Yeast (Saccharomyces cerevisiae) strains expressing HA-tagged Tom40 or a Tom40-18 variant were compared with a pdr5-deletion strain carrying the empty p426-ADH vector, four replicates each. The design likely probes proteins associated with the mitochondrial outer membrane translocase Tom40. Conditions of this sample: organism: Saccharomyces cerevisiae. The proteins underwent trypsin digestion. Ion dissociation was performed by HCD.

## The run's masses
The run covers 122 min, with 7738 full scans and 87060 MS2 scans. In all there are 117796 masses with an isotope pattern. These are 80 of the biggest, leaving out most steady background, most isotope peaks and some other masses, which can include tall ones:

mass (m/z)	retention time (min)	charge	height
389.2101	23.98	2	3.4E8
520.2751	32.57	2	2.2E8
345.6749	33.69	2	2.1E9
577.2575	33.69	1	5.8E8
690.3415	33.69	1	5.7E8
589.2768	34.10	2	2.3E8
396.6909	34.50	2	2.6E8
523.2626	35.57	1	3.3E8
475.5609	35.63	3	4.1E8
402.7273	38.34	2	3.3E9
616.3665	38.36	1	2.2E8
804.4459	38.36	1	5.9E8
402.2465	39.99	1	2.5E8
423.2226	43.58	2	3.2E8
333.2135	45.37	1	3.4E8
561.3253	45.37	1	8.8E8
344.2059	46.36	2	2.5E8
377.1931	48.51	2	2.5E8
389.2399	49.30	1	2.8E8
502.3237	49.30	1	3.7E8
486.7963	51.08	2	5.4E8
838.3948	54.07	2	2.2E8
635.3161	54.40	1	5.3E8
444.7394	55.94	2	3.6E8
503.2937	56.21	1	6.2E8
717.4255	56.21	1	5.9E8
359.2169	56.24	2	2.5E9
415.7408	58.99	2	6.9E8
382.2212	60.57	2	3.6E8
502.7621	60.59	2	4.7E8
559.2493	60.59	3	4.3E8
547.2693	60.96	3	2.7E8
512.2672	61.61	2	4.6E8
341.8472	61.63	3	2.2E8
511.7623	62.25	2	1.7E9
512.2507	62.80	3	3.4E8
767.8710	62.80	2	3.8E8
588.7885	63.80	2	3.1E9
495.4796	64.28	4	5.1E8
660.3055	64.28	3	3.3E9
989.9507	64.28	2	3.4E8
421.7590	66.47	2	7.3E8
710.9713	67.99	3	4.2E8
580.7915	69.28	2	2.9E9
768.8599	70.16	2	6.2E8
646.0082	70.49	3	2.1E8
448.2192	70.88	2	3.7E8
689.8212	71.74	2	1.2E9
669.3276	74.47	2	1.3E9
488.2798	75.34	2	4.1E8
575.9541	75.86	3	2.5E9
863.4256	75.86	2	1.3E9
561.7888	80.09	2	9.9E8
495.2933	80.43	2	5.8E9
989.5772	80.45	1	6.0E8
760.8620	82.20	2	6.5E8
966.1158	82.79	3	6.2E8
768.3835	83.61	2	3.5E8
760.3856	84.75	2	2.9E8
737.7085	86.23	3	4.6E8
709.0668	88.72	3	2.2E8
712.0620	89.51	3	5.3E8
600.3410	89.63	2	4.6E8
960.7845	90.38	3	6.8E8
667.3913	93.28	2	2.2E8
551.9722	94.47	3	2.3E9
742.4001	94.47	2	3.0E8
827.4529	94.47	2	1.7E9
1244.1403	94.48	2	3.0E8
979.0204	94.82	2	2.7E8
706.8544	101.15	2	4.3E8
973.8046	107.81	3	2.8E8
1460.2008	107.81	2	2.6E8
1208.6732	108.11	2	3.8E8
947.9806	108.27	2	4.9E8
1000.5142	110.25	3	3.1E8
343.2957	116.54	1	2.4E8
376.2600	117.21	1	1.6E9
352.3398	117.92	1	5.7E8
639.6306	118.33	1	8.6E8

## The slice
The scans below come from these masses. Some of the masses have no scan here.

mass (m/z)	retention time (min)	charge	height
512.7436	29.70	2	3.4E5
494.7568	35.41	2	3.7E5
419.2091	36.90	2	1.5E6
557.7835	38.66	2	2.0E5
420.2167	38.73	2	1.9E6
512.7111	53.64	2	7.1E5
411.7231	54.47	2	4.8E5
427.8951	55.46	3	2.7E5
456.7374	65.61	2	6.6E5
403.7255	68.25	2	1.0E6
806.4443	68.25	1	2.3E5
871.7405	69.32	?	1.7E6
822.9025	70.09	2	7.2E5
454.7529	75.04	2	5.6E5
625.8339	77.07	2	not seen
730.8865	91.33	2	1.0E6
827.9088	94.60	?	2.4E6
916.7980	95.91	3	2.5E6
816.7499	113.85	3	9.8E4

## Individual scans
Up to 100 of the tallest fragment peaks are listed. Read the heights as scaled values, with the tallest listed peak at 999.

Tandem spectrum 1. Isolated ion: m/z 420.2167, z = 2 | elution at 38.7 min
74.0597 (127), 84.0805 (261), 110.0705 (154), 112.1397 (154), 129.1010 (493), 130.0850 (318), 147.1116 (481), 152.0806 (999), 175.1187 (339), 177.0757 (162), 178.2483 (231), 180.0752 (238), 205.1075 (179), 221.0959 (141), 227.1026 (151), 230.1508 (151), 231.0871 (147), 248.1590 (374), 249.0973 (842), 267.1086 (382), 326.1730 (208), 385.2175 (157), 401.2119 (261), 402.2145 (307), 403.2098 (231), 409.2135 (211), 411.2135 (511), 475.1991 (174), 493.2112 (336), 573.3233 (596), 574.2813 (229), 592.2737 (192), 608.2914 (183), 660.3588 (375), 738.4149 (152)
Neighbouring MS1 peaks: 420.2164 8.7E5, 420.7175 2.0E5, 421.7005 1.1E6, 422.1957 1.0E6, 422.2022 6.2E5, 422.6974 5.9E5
Call: [Acetyl]-HSPEVTK
ID confidence: highly likely
Peak annotations: y1+ at 147.1116; y2+ at 248.1590; y5+ at 573.3233; y6+ at 660.3588; b1+ at 180.0752; b2+ at 267.1086; b4+ at 493.2112; b5+ at 592.2737; y1-H2O+ at 129.1010; y1-NH3+ at 130.0850; y2-H2O+ at 230.1508; b2-H2O+ at 249.0973; b4-H2O+ at 475.1991; a1+ at 152.0806; prec-H2O++ at 411.2135; internal-PE at 227.1026; internal-PEV at 326.1730; Imm-T at 74.0597; Imm-K-NH3 at 84.0805; Imm-H at 110.0705

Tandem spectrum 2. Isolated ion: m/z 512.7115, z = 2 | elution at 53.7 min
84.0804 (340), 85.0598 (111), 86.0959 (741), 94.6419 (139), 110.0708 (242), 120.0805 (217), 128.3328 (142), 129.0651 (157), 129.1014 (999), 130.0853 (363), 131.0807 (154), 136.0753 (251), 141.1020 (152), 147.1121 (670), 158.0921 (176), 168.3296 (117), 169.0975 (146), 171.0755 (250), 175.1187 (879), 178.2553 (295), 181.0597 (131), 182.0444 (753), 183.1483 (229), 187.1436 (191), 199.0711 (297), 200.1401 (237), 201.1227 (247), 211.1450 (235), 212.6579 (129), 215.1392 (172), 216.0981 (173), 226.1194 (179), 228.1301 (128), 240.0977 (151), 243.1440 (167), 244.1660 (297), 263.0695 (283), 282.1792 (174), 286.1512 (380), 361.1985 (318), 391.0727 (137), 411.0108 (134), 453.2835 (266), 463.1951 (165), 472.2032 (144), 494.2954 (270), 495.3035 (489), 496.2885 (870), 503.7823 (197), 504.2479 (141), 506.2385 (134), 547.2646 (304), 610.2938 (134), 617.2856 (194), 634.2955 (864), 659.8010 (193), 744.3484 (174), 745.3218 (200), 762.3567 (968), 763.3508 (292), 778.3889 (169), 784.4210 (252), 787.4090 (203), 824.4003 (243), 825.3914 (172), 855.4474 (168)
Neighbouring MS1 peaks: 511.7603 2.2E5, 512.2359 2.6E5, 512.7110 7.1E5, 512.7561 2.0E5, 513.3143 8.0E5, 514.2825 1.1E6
Call: DM[Oxidation]QSGEWR
ID confidence: almost certain
Peak annotations: y1+ at 175.1187; y2+ at 361.1985; y4+ at 547.2646; y5+ at 634.2955; y6+ at 762.3567; b2+ at 263.0695; y1-NH3+ at 158.0921; y6-H2O+ at 744.3484; y6-NH3+ at 745.3218; b2-CH4SO+ at 199.0711

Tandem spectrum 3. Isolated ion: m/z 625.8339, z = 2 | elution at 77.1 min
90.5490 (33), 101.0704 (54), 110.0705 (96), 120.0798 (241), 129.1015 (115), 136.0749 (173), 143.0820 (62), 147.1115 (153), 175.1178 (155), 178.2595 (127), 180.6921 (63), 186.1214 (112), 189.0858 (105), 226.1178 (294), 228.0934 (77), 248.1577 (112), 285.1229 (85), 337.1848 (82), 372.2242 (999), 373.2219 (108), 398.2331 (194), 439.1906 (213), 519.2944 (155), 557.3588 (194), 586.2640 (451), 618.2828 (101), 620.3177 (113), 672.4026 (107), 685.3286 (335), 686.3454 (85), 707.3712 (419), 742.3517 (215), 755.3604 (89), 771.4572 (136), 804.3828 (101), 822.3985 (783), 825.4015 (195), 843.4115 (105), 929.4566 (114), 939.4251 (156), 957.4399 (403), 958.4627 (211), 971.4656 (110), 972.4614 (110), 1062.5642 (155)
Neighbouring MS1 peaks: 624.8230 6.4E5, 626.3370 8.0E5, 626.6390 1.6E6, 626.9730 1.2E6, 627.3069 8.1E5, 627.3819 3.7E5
Call: STGSFVDPVITK
ID confidence: highly likely
Peak annotations: y1+ at 147.1115; y2+ at 248.1577; y5+ at 557.3588; y6+ at 672.4026; y7+ at 771.4572; y10+ at 1062.5642; b2+ at 189.0858; y1-H2O+ at 129.1015; b3-H2O+ at 228.0934; Imm-F at 120.0798

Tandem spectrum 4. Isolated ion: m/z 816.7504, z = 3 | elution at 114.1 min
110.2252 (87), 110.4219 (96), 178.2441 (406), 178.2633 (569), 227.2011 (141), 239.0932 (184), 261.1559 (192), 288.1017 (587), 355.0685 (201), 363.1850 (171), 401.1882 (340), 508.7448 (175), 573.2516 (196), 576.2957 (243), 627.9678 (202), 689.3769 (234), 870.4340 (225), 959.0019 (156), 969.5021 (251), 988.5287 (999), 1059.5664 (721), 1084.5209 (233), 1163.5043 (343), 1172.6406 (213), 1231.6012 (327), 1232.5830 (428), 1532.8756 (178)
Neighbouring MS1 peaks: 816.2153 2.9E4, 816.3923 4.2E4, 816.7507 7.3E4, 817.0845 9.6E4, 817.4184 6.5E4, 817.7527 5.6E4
Call: IDMGDGTNLVM[Oxidation]ILAGELLNVSEK
ID confidence: about even
Not ruled out: IDM[Oxidation]GDGTNLVMILAGELLNVSEK [less likely]
Peak annotations for the first candidate: y3+ at 363.1850; y5+ at 576.2957; y6+ at 689.3769; y9+ at 988.5287; y10+ at 1059.5664; y11+ at 1172.6406; y18++ at 959.0019; b11+ at 1163.5043

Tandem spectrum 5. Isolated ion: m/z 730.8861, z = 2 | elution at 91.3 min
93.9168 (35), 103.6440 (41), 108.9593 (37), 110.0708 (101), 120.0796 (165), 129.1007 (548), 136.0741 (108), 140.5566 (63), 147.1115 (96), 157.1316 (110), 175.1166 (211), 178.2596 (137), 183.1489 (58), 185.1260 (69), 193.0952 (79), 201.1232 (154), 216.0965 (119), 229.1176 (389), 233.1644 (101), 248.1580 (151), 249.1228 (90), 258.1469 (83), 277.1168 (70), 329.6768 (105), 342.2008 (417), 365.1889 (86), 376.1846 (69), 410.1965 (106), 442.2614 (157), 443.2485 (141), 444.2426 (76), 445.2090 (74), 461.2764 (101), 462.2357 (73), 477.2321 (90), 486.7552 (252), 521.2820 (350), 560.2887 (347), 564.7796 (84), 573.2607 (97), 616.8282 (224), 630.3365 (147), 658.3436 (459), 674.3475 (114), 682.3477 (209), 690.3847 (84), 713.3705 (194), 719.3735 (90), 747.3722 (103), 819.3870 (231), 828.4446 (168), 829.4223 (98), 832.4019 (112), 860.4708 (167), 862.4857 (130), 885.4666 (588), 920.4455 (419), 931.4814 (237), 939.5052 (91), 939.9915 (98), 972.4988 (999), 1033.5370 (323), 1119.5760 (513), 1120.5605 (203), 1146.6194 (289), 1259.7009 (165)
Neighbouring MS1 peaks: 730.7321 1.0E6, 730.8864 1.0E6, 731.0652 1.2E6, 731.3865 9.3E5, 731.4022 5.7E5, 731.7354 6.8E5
Call: LDLFSGVAHGFAAR
ID confidence: almost certain
Peak annotations: y1+ at 175.1166; y5+ at 521.2820; y6+ at 658.3436; y7++ at 365.1889; y8+ at 828.4446; y9+ at 885.4666; y10+ at 972.4988; y10++ at 486.7552; y11+ at 1119.5760; y11++ at 560.2887; y12++ at 616.8282; y13++ at 674.3475; b2+ at 229.1176; b3+ at 342.2008; a2+ at 201.1232; internal-DLF at 376.1846; Imm-H at 110.0708; Imm-F at 120.0796

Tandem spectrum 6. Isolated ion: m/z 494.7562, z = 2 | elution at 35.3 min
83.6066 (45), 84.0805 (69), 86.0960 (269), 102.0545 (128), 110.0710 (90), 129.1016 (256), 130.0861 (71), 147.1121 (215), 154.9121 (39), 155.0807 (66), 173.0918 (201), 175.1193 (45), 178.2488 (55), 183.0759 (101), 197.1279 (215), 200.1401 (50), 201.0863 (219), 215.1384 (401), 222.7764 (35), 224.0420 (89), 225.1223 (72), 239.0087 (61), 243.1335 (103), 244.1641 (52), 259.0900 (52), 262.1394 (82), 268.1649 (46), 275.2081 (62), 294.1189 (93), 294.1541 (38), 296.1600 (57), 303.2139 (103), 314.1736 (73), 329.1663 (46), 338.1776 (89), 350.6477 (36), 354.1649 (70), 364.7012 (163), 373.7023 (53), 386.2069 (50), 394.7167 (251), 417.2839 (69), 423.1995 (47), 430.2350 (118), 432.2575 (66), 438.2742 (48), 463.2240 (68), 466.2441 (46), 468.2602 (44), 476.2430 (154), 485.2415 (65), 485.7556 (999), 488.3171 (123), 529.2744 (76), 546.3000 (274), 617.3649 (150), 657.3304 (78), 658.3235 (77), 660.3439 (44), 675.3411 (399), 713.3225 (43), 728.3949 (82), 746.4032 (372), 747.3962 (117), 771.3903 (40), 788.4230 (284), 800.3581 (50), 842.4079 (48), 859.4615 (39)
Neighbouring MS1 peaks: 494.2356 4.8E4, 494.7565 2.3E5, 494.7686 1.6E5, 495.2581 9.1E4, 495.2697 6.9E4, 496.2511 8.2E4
Call: EALENERK
ID confidence: almost certain
Peak annotations: y1+ at 147.1121; y2+ at 303.2139; y3+ at 432.2575; y4+ at 546.3000; y5+ at 675.3411; y5++ at 338.1776; y6+ at 788.4230; y6++ at 394.7167; y7+ at 859.4615; y7++ at 430.2350; b2+ at 201.0863; b3+ at 314.1736; b7+ at 842.4079; y1-H2O+ at 129.1016; y1-NH3+ at 130.0861; y4-NH3+ at 529.2744; y5-H2O+ at 657.3304; y5-NH3+ at 658.3235; y5-H2O++ at 329.1663; y6-NH3+ at 771.3903; y6-NH3++ at 386.2069; b2-H2O+ at 183.0759; b3-H2O+ at 296.1600; a1+ at 102.0545; a2+ at 173.0918; prec-H2O++ at 485.7556; internal-LE-CO at 215.1384; internal-LE-H2O at 225.1223; internal-LE at 243.1335; Imm-K-NH3 at 84.0805; Imm-L/I at 86.0960

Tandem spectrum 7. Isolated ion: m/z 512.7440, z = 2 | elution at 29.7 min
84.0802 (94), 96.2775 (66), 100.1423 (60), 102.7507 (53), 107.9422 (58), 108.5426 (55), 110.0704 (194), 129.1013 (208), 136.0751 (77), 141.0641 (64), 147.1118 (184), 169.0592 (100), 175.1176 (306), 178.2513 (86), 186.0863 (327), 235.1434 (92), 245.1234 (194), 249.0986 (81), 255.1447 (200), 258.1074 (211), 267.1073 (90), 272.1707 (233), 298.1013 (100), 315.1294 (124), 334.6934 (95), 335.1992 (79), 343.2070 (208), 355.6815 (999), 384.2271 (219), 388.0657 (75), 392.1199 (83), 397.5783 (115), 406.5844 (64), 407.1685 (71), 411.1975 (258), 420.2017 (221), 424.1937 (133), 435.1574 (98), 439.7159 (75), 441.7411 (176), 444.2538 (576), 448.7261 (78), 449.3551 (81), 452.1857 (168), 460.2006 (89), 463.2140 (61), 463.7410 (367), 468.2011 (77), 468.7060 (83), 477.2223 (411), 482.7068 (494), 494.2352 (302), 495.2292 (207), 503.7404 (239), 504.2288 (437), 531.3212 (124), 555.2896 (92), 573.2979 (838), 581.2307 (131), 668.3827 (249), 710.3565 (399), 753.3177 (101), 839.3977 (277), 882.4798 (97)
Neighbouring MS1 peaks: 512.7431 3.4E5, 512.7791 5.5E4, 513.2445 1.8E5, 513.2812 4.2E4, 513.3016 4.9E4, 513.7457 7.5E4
Call: ANEHETAPR
ID confidence: almost certain
Peak annotations: y1+ at 175.1176; y2+ at 272.1707; y3+ at 343.2070; y4+ at 444.2538; y5+ at 573.2979; y6+ at 710.3565; y6++ at 355.6815; y7+ at 839.3977; y7++ at 420.2017; y8++ at 477.2223; b2+ at 186.0863; b3+ at 315.1294; b4+ at 452.1857; b5+ at 581.2307; b7+ at 753.3177; y2-NH3+ at 255.1447; y5-H2O+ at 555.2896; y7-H2O++ at 411.1975; y8-NH3++ at 468.7060; b2-NH3+ at 169.0592; b3-NH3+ at 298.1013; b4-NH3+ at 435.1574; a4+ at 424.1937; prec-H2O++ at 503.7404; prec-NH3++ at 504.2288; internal-EH-H2O at 249.0986; internal-EH at 267.1073; Imm-H at 110.0704

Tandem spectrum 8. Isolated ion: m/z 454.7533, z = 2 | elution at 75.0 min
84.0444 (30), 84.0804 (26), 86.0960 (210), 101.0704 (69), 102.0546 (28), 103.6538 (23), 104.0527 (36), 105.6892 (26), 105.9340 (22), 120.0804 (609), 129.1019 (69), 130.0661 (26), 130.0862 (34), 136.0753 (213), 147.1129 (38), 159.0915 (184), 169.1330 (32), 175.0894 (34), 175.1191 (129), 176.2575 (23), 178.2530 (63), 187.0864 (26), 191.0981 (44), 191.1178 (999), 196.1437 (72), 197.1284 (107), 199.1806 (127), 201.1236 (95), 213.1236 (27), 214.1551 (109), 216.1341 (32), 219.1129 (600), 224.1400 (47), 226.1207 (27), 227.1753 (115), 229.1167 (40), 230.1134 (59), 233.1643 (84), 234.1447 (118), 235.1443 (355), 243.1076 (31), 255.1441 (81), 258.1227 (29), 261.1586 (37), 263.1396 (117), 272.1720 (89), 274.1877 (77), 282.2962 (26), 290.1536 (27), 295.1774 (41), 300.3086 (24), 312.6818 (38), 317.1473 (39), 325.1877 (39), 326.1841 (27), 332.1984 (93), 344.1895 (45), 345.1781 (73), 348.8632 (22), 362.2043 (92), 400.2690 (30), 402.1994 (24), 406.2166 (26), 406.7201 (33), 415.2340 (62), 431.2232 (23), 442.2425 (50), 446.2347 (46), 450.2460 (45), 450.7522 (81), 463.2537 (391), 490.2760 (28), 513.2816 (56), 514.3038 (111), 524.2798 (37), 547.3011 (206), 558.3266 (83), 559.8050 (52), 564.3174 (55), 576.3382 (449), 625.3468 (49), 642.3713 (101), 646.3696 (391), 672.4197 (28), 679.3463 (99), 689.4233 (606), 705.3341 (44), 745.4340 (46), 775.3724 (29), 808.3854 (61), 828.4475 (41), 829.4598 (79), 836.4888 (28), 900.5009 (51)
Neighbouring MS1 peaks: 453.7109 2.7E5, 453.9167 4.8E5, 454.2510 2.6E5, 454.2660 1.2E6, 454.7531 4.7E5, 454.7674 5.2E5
Call: YVVGFAPR
ID confidence: almost certain
Peak annotations: y1+ at 175.1191; y2+ at 272.1720; y4+ at 490.2760; y5+ at 547.3011; y6+ at 646.3696; y7+ at 745.4340; b2+ at 263.1396; b3+ at 362.2043; y2-NH3+ at 255.1441; y3-NH3+ at 326.1841; a2+ at 235.1443; prec-NH3++ at 446.2347; Imm-F at 120.0804; Imm-Y at 136.0753

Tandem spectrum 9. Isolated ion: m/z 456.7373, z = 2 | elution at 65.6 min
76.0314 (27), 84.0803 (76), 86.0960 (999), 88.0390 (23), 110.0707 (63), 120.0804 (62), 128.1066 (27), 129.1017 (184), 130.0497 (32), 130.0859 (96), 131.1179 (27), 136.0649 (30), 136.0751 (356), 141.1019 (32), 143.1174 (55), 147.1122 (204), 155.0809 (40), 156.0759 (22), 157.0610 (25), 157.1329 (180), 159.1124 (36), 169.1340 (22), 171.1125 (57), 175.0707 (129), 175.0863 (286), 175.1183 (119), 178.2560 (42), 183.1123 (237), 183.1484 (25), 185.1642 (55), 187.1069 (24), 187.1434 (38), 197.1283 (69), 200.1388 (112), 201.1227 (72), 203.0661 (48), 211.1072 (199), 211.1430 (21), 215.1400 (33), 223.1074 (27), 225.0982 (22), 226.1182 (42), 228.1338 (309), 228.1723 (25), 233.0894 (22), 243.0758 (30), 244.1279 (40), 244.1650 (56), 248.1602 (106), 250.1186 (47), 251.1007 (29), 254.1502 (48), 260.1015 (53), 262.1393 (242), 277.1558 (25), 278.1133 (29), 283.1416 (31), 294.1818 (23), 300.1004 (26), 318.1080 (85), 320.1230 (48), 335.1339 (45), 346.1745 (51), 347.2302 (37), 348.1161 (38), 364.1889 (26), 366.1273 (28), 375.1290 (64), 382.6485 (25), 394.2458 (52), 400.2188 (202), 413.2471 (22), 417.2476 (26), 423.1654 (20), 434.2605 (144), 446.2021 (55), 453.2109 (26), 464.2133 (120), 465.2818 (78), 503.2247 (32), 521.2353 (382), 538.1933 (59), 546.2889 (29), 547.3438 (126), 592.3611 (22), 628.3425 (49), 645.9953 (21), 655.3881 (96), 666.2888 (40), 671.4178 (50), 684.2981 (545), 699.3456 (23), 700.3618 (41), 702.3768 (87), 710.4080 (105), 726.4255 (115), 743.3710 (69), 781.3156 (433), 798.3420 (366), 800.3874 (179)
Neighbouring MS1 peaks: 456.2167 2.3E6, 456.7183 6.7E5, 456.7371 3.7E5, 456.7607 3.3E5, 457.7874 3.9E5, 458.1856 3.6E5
Call: DSYLSVTK
ID confidence: almost certain
Peak annotations: y1+ at 147.1122; y2+ at 248.1602; y3+ at 347.2302; y4+ at 434.2605; y5+ at 547.3438; y6+ at 710.4080; b2+ at 203.0661; b3+ at 366.1273; y1-H2O+ at 129.1017; y1-NH3+ at 130.0859; b3-H2O+ at 348.1161; a1+ at 88.0390; a2+ at 175.0707; internal-SYL-H2O at 346.1745; internal-SYL at 364.1889; Imm-K-NH3 at 84.0803; Imm-L/I at 86.0960; Imm-Y at 136.0751

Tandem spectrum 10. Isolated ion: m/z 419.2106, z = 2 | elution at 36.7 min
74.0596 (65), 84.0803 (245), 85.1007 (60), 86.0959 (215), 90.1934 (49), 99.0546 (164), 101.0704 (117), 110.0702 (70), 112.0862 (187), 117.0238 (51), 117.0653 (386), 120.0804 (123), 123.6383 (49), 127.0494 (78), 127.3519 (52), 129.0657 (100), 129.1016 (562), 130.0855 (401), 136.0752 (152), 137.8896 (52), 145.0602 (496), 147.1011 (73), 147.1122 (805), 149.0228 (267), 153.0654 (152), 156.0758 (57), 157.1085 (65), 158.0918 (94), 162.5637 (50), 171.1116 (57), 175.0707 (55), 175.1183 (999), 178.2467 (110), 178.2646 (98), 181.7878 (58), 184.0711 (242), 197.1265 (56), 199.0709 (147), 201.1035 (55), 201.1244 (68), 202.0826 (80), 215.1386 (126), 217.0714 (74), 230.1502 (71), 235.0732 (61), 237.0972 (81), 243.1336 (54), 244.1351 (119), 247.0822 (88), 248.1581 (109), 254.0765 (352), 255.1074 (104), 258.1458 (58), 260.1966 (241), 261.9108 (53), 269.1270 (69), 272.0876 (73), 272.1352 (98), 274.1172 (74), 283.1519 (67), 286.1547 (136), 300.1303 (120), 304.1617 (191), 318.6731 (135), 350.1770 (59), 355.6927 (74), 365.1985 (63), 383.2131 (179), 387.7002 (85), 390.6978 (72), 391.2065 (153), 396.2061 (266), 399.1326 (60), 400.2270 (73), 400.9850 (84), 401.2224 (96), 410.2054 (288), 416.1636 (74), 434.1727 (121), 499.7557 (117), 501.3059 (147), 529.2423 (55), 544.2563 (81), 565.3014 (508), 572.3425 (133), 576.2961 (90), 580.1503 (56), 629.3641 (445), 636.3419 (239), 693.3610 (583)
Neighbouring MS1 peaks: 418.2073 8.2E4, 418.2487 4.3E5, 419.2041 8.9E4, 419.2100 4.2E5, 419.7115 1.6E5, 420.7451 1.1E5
Call: GSGAM[Oxidation]SAIK
ID confidence: almost certain
Peak annotations: y1+ at 147.1122; y2+ at 260.1966; y5+ at 565.3014; y5++ at 283.1519; y6+ at 636.3419; y6++ at 318.6731; y7+ at 693.3610; y8++ at 390.6978; b2+ at 145.0602; b3+ at 202.0826; y1-H2O+ at 129.1016; y1-NH3+ at 130.0855; y4-NH3++ at 201.1244; y5-CH4SO+ at 501.3059; y6-CH4SO+ at 572.3425; y7-CH4SO+ at 629.3641; b2-H2O+ at 127.0494; b3-H2O+ at 184.0711; b4-H2O+ at 255.1074; a2+ at 117.0653; prec-H2O++ at 410.2054; Imm-K-NH3 at 84.0803; Imm-L/I at 86.0959

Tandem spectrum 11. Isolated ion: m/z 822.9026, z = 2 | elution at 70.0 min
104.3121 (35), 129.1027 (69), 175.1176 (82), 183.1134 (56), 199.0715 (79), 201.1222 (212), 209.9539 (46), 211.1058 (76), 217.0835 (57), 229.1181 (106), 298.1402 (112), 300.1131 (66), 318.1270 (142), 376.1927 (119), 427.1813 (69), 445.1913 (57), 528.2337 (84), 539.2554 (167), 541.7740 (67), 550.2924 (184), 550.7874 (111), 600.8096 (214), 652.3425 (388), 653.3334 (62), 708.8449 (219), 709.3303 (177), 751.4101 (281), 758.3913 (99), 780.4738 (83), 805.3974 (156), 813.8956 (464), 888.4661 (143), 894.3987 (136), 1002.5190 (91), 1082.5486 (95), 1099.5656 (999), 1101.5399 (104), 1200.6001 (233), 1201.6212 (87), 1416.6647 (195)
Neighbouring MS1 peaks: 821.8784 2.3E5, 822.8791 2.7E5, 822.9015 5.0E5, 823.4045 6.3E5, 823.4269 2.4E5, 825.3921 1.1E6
Call: EVSETPNHVLYSNR
ID confidence: almost certain
Peak annotations: y1+ at 175.1176; y3+ at 376.1927; y4+ at 539.2554; y5+ at 652.3425; y6+ at 751.4101; y7+ at 888.4661; y8+ at 1002.5190; y9+ at 1099.5656; y9++ at 550.2924; y10+ at 1200.6001; y10++ at 600.8096; y12+ at 1416.6647; y12++ at 708.8449; y13++ at 758.3913; b2+ at 229.1181; b4+ at 445.1913; b8+ at 894.3987; y9-NH3+ at 1082.5486; y9-NH3++ at 541.7740; b2-H2O+ at 211.1058; b3-H2O+ at 298.1402; b4-H2O+ at 427.1813; b5-H2O+ at 528.2337; a2+ at 201.1222; prec-H2O++ at 813.8956; internal-SE-H2O at 199.0715; internal-SE at 217.0835; internal-SET at 318.1270

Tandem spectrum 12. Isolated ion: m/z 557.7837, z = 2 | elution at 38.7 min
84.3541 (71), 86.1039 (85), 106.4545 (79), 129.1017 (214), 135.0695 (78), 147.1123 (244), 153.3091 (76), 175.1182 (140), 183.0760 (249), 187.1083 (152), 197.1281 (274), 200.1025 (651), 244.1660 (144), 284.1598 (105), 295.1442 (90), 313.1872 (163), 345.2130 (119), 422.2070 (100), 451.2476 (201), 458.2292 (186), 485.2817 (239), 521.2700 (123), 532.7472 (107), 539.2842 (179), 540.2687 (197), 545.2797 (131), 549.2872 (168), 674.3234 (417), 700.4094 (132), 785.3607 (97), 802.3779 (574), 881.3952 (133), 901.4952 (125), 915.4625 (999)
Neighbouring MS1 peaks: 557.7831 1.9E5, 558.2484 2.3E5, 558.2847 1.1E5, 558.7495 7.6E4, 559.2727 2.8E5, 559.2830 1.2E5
Call: AQLQEQNQR
ID confidence: almost certain
Peak annotations: y1+ at 175.1182; y4+ at 545.2797; y5+ at 674.3234; y6+ at 802.3779; y7+ at 915.4625; y7++ at 458.2292; b2+ at 200.1025; b3+ at 313.1872; y6-NH3+ at 785.3607; b2-NH3+ at 183.0760

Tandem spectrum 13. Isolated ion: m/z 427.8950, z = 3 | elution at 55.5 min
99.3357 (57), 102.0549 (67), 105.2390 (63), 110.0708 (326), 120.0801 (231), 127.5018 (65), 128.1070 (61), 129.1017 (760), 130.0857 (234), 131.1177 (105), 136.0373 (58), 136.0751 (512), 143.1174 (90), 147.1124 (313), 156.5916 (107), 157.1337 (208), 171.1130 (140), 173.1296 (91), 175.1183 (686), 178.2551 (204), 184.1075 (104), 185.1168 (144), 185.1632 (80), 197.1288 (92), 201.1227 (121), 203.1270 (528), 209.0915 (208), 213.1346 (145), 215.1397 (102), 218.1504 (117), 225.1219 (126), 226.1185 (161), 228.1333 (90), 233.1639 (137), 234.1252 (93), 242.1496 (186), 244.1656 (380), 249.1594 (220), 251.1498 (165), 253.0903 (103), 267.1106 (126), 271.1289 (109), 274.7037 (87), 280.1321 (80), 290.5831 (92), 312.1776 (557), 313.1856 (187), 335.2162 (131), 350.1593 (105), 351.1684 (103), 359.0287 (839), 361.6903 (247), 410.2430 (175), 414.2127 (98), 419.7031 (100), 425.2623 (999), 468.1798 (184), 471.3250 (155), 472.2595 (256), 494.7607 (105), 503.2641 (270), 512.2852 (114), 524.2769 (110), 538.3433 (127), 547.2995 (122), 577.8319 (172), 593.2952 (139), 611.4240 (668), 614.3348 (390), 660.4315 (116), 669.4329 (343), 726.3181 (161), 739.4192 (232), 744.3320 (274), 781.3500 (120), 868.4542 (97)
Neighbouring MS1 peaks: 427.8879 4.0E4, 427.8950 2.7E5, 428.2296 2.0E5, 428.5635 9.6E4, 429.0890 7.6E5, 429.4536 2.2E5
Call: YLHENSIIHR
ID confidence: almost certain
Peak annotations: y1+ at 175.1183; y2+ at 312.1776; y2++ at 156.5916; y3+ at 425.2623; y3++ at 213.1346; y4+ at 538.3433; y6+ at 739.4192; y7+ at 868.4542; y8++ at 503.2641; b3+ at 414.2127; b6+ at 744.3320; b6-H2O+ at 726.3181; a2+ at 249.1594; internal-HENS at 468.1798; Imm-E at 102.0549; Imm-H at 110.0708; Imm-Y at 136.0751

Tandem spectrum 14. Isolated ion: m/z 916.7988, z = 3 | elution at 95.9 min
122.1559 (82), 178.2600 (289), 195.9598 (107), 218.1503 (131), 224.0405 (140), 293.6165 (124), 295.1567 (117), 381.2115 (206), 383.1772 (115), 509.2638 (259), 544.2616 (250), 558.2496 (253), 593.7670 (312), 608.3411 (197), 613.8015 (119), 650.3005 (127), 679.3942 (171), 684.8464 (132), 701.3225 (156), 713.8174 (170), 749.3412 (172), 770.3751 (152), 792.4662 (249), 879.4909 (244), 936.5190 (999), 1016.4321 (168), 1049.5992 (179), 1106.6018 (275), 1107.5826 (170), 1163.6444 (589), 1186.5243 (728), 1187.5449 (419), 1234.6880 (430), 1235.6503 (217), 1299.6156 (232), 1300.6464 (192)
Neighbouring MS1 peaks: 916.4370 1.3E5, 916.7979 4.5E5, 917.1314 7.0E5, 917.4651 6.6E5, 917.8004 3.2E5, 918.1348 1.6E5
Call: no peptide assigned

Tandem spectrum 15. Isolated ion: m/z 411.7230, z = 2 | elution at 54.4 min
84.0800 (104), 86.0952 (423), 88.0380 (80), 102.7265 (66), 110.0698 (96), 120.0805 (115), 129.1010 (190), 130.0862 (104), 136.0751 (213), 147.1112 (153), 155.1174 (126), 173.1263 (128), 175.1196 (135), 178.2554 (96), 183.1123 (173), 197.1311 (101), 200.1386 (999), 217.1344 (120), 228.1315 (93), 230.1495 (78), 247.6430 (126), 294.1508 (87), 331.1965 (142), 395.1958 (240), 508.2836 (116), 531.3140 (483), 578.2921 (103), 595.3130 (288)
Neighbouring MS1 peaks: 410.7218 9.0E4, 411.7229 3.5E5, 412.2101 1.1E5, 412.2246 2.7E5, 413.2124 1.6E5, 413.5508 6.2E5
Call: NISITM[Oxidation]K
ID confidence: almost certain
Peak annotations: y1+ at 147.1112; y2+ at 294.1508; y3+ at 395.1958; y4+ at 508.2836; y5+ at 595.3130; b2+ at 228.1315; y1-H2O+ at 129.1010; y1-NH3+ at 130.0862; y2-CH4SO+ at 230.1495; y3-CH4SO+ at 331.1965; y5-CH4SO+ at 531.3140; y5-NH3+ at 578.2921; a2+ at 200.1386; Imm-K-NH3 at 84.0800; Imm-L/I at 86.0952

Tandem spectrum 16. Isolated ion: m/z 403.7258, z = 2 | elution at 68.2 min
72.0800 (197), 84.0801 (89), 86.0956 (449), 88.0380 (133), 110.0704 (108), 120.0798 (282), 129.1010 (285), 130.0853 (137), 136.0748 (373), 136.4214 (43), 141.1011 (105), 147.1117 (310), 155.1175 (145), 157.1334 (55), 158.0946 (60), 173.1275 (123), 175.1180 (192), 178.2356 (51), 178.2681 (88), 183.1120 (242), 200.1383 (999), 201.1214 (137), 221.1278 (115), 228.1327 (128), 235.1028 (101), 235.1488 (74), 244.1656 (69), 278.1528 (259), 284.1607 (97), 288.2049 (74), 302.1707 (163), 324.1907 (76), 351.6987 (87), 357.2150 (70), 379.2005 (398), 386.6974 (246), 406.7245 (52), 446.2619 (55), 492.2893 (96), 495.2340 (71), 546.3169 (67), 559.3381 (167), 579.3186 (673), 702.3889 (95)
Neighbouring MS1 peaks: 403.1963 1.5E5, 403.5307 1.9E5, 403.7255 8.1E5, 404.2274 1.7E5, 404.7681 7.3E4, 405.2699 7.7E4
Compared with scan 15, this peptide measures about 15.99 Da lighter. Shared peaks include scan 15's b2+ and y1+. Moved by the same mass: scan 15's y2+ to 278.1528, y3+ to 379.2005, y4+ to 492.2893, y5+ to 579.3186.
Call: NISITMK
ID confidence: almost certain
Peak annotations: y1+ at 147.1117; y2+ at 278.1528; y3+ at 379.2005; y4+ at 492.2893; y5+ at 579.3186; b2+ at 228.1327; y1-H2O+ at 129.1010; y1-NH3+ at 130.0853; a2+ at 200.1383; internal-IS-CO at 173.1275; internal-IS-H2O at 183.1120; internal-IS at 201.1214; internal-SIT-H2O at 284.1607; internal-SIT at 302.1707; Imm-K-NH3 at 84.0801; Imm-L/I at 86.0956

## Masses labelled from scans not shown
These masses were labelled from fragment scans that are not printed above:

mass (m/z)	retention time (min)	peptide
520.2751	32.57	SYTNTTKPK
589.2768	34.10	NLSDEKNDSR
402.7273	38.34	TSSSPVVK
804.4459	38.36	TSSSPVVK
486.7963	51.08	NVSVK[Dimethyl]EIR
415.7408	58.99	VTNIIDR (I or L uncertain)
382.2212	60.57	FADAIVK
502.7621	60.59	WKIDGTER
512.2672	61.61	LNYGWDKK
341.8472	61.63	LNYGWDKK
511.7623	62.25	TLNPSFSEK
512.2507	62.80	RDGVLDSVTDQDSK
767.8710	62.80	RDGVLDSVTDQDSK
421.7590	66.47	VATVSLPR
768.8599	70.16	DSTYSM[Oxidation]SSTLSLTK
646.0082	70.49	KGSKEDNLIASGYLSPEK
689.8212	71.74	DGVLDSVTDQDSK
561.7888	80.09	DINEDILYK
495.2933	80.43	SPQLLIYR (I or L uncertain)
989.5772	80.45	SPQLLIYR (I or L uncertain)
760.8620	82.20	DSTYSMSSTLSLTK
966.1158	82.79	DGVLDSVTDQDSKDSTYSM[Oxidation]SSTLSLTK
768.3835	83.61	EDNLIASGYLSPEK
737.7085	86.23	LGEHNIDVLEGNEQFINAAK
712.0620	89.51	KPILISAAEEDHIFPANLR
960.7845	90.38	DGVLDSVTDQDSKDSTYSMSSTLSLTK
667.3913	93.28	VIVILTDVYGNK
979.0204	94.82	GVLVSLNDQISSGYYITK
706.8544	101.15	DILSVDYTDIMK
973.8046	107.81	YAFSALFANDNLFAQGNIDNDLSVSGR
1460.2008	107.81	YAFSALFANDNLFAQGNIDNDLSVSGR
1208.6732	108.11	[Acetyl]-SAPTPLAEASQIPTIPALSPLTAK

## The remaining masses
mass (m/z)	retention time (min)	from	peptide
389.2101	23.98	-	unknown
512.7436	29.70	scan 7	ANEHETAPR
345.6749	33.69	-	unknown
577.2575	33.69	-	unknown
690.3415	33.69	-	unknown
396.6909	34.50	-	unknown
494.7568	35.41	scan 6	EALENERK
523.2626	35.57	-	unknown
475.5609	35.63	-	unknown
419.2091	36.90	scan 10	GSGAM[Oxidation]SAIK
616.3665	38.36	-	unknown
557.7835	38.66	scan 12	AQLQEQNQR
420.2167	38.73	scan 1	[Acetyl]-HSPEVTK
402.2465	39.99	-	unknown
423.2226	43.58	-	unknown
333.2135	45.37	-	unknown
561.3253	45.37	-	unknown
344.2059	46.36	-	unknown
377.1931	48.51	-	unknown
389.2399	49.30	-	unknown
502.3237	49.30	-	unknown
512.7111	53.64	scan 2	DM[Oxidation]QSGEWR
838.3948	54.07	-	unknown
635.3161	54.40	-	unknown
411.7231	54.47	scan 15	NISITM[Oxidation]K
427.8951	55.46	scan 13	YLHENSIIHR
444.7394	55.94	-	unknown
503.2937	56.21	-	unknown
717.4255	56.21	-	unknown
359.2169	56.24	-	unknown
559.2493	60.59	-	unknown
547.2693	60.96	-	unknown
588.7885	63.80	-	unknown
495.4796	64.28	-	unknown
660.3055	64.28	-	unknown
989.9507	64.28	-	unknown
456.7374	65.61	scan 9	DSYLSVTK
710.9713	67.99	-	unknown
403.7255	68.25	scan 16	NISITMK
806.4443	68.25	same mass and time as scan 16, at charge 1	NISITMK
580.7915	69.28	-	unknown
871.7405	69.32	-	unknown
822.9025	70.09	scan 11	EVSETPNHVLYSNR
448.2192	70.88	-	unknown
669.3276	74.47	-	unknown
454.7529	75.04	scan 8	YVVGFAPR
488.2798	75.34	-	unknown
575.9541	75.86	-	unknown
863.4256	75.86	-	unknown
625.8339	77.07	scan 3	STGSFVDPVITK
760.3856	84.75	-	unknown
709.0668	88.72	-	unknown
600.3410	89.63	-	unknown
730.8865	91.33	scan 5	LDLFSGVAHGFAAR
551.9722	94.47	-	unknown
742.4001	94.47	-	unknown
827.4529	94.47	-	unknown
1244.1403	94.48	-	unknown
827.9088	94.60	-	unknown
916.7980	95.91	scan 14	unknown
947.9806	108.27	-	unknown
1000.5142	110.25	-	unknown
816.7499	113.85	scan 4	IDMGDGTNLVM[Oxidation]ILAGELLNVSEK (site uncertain)
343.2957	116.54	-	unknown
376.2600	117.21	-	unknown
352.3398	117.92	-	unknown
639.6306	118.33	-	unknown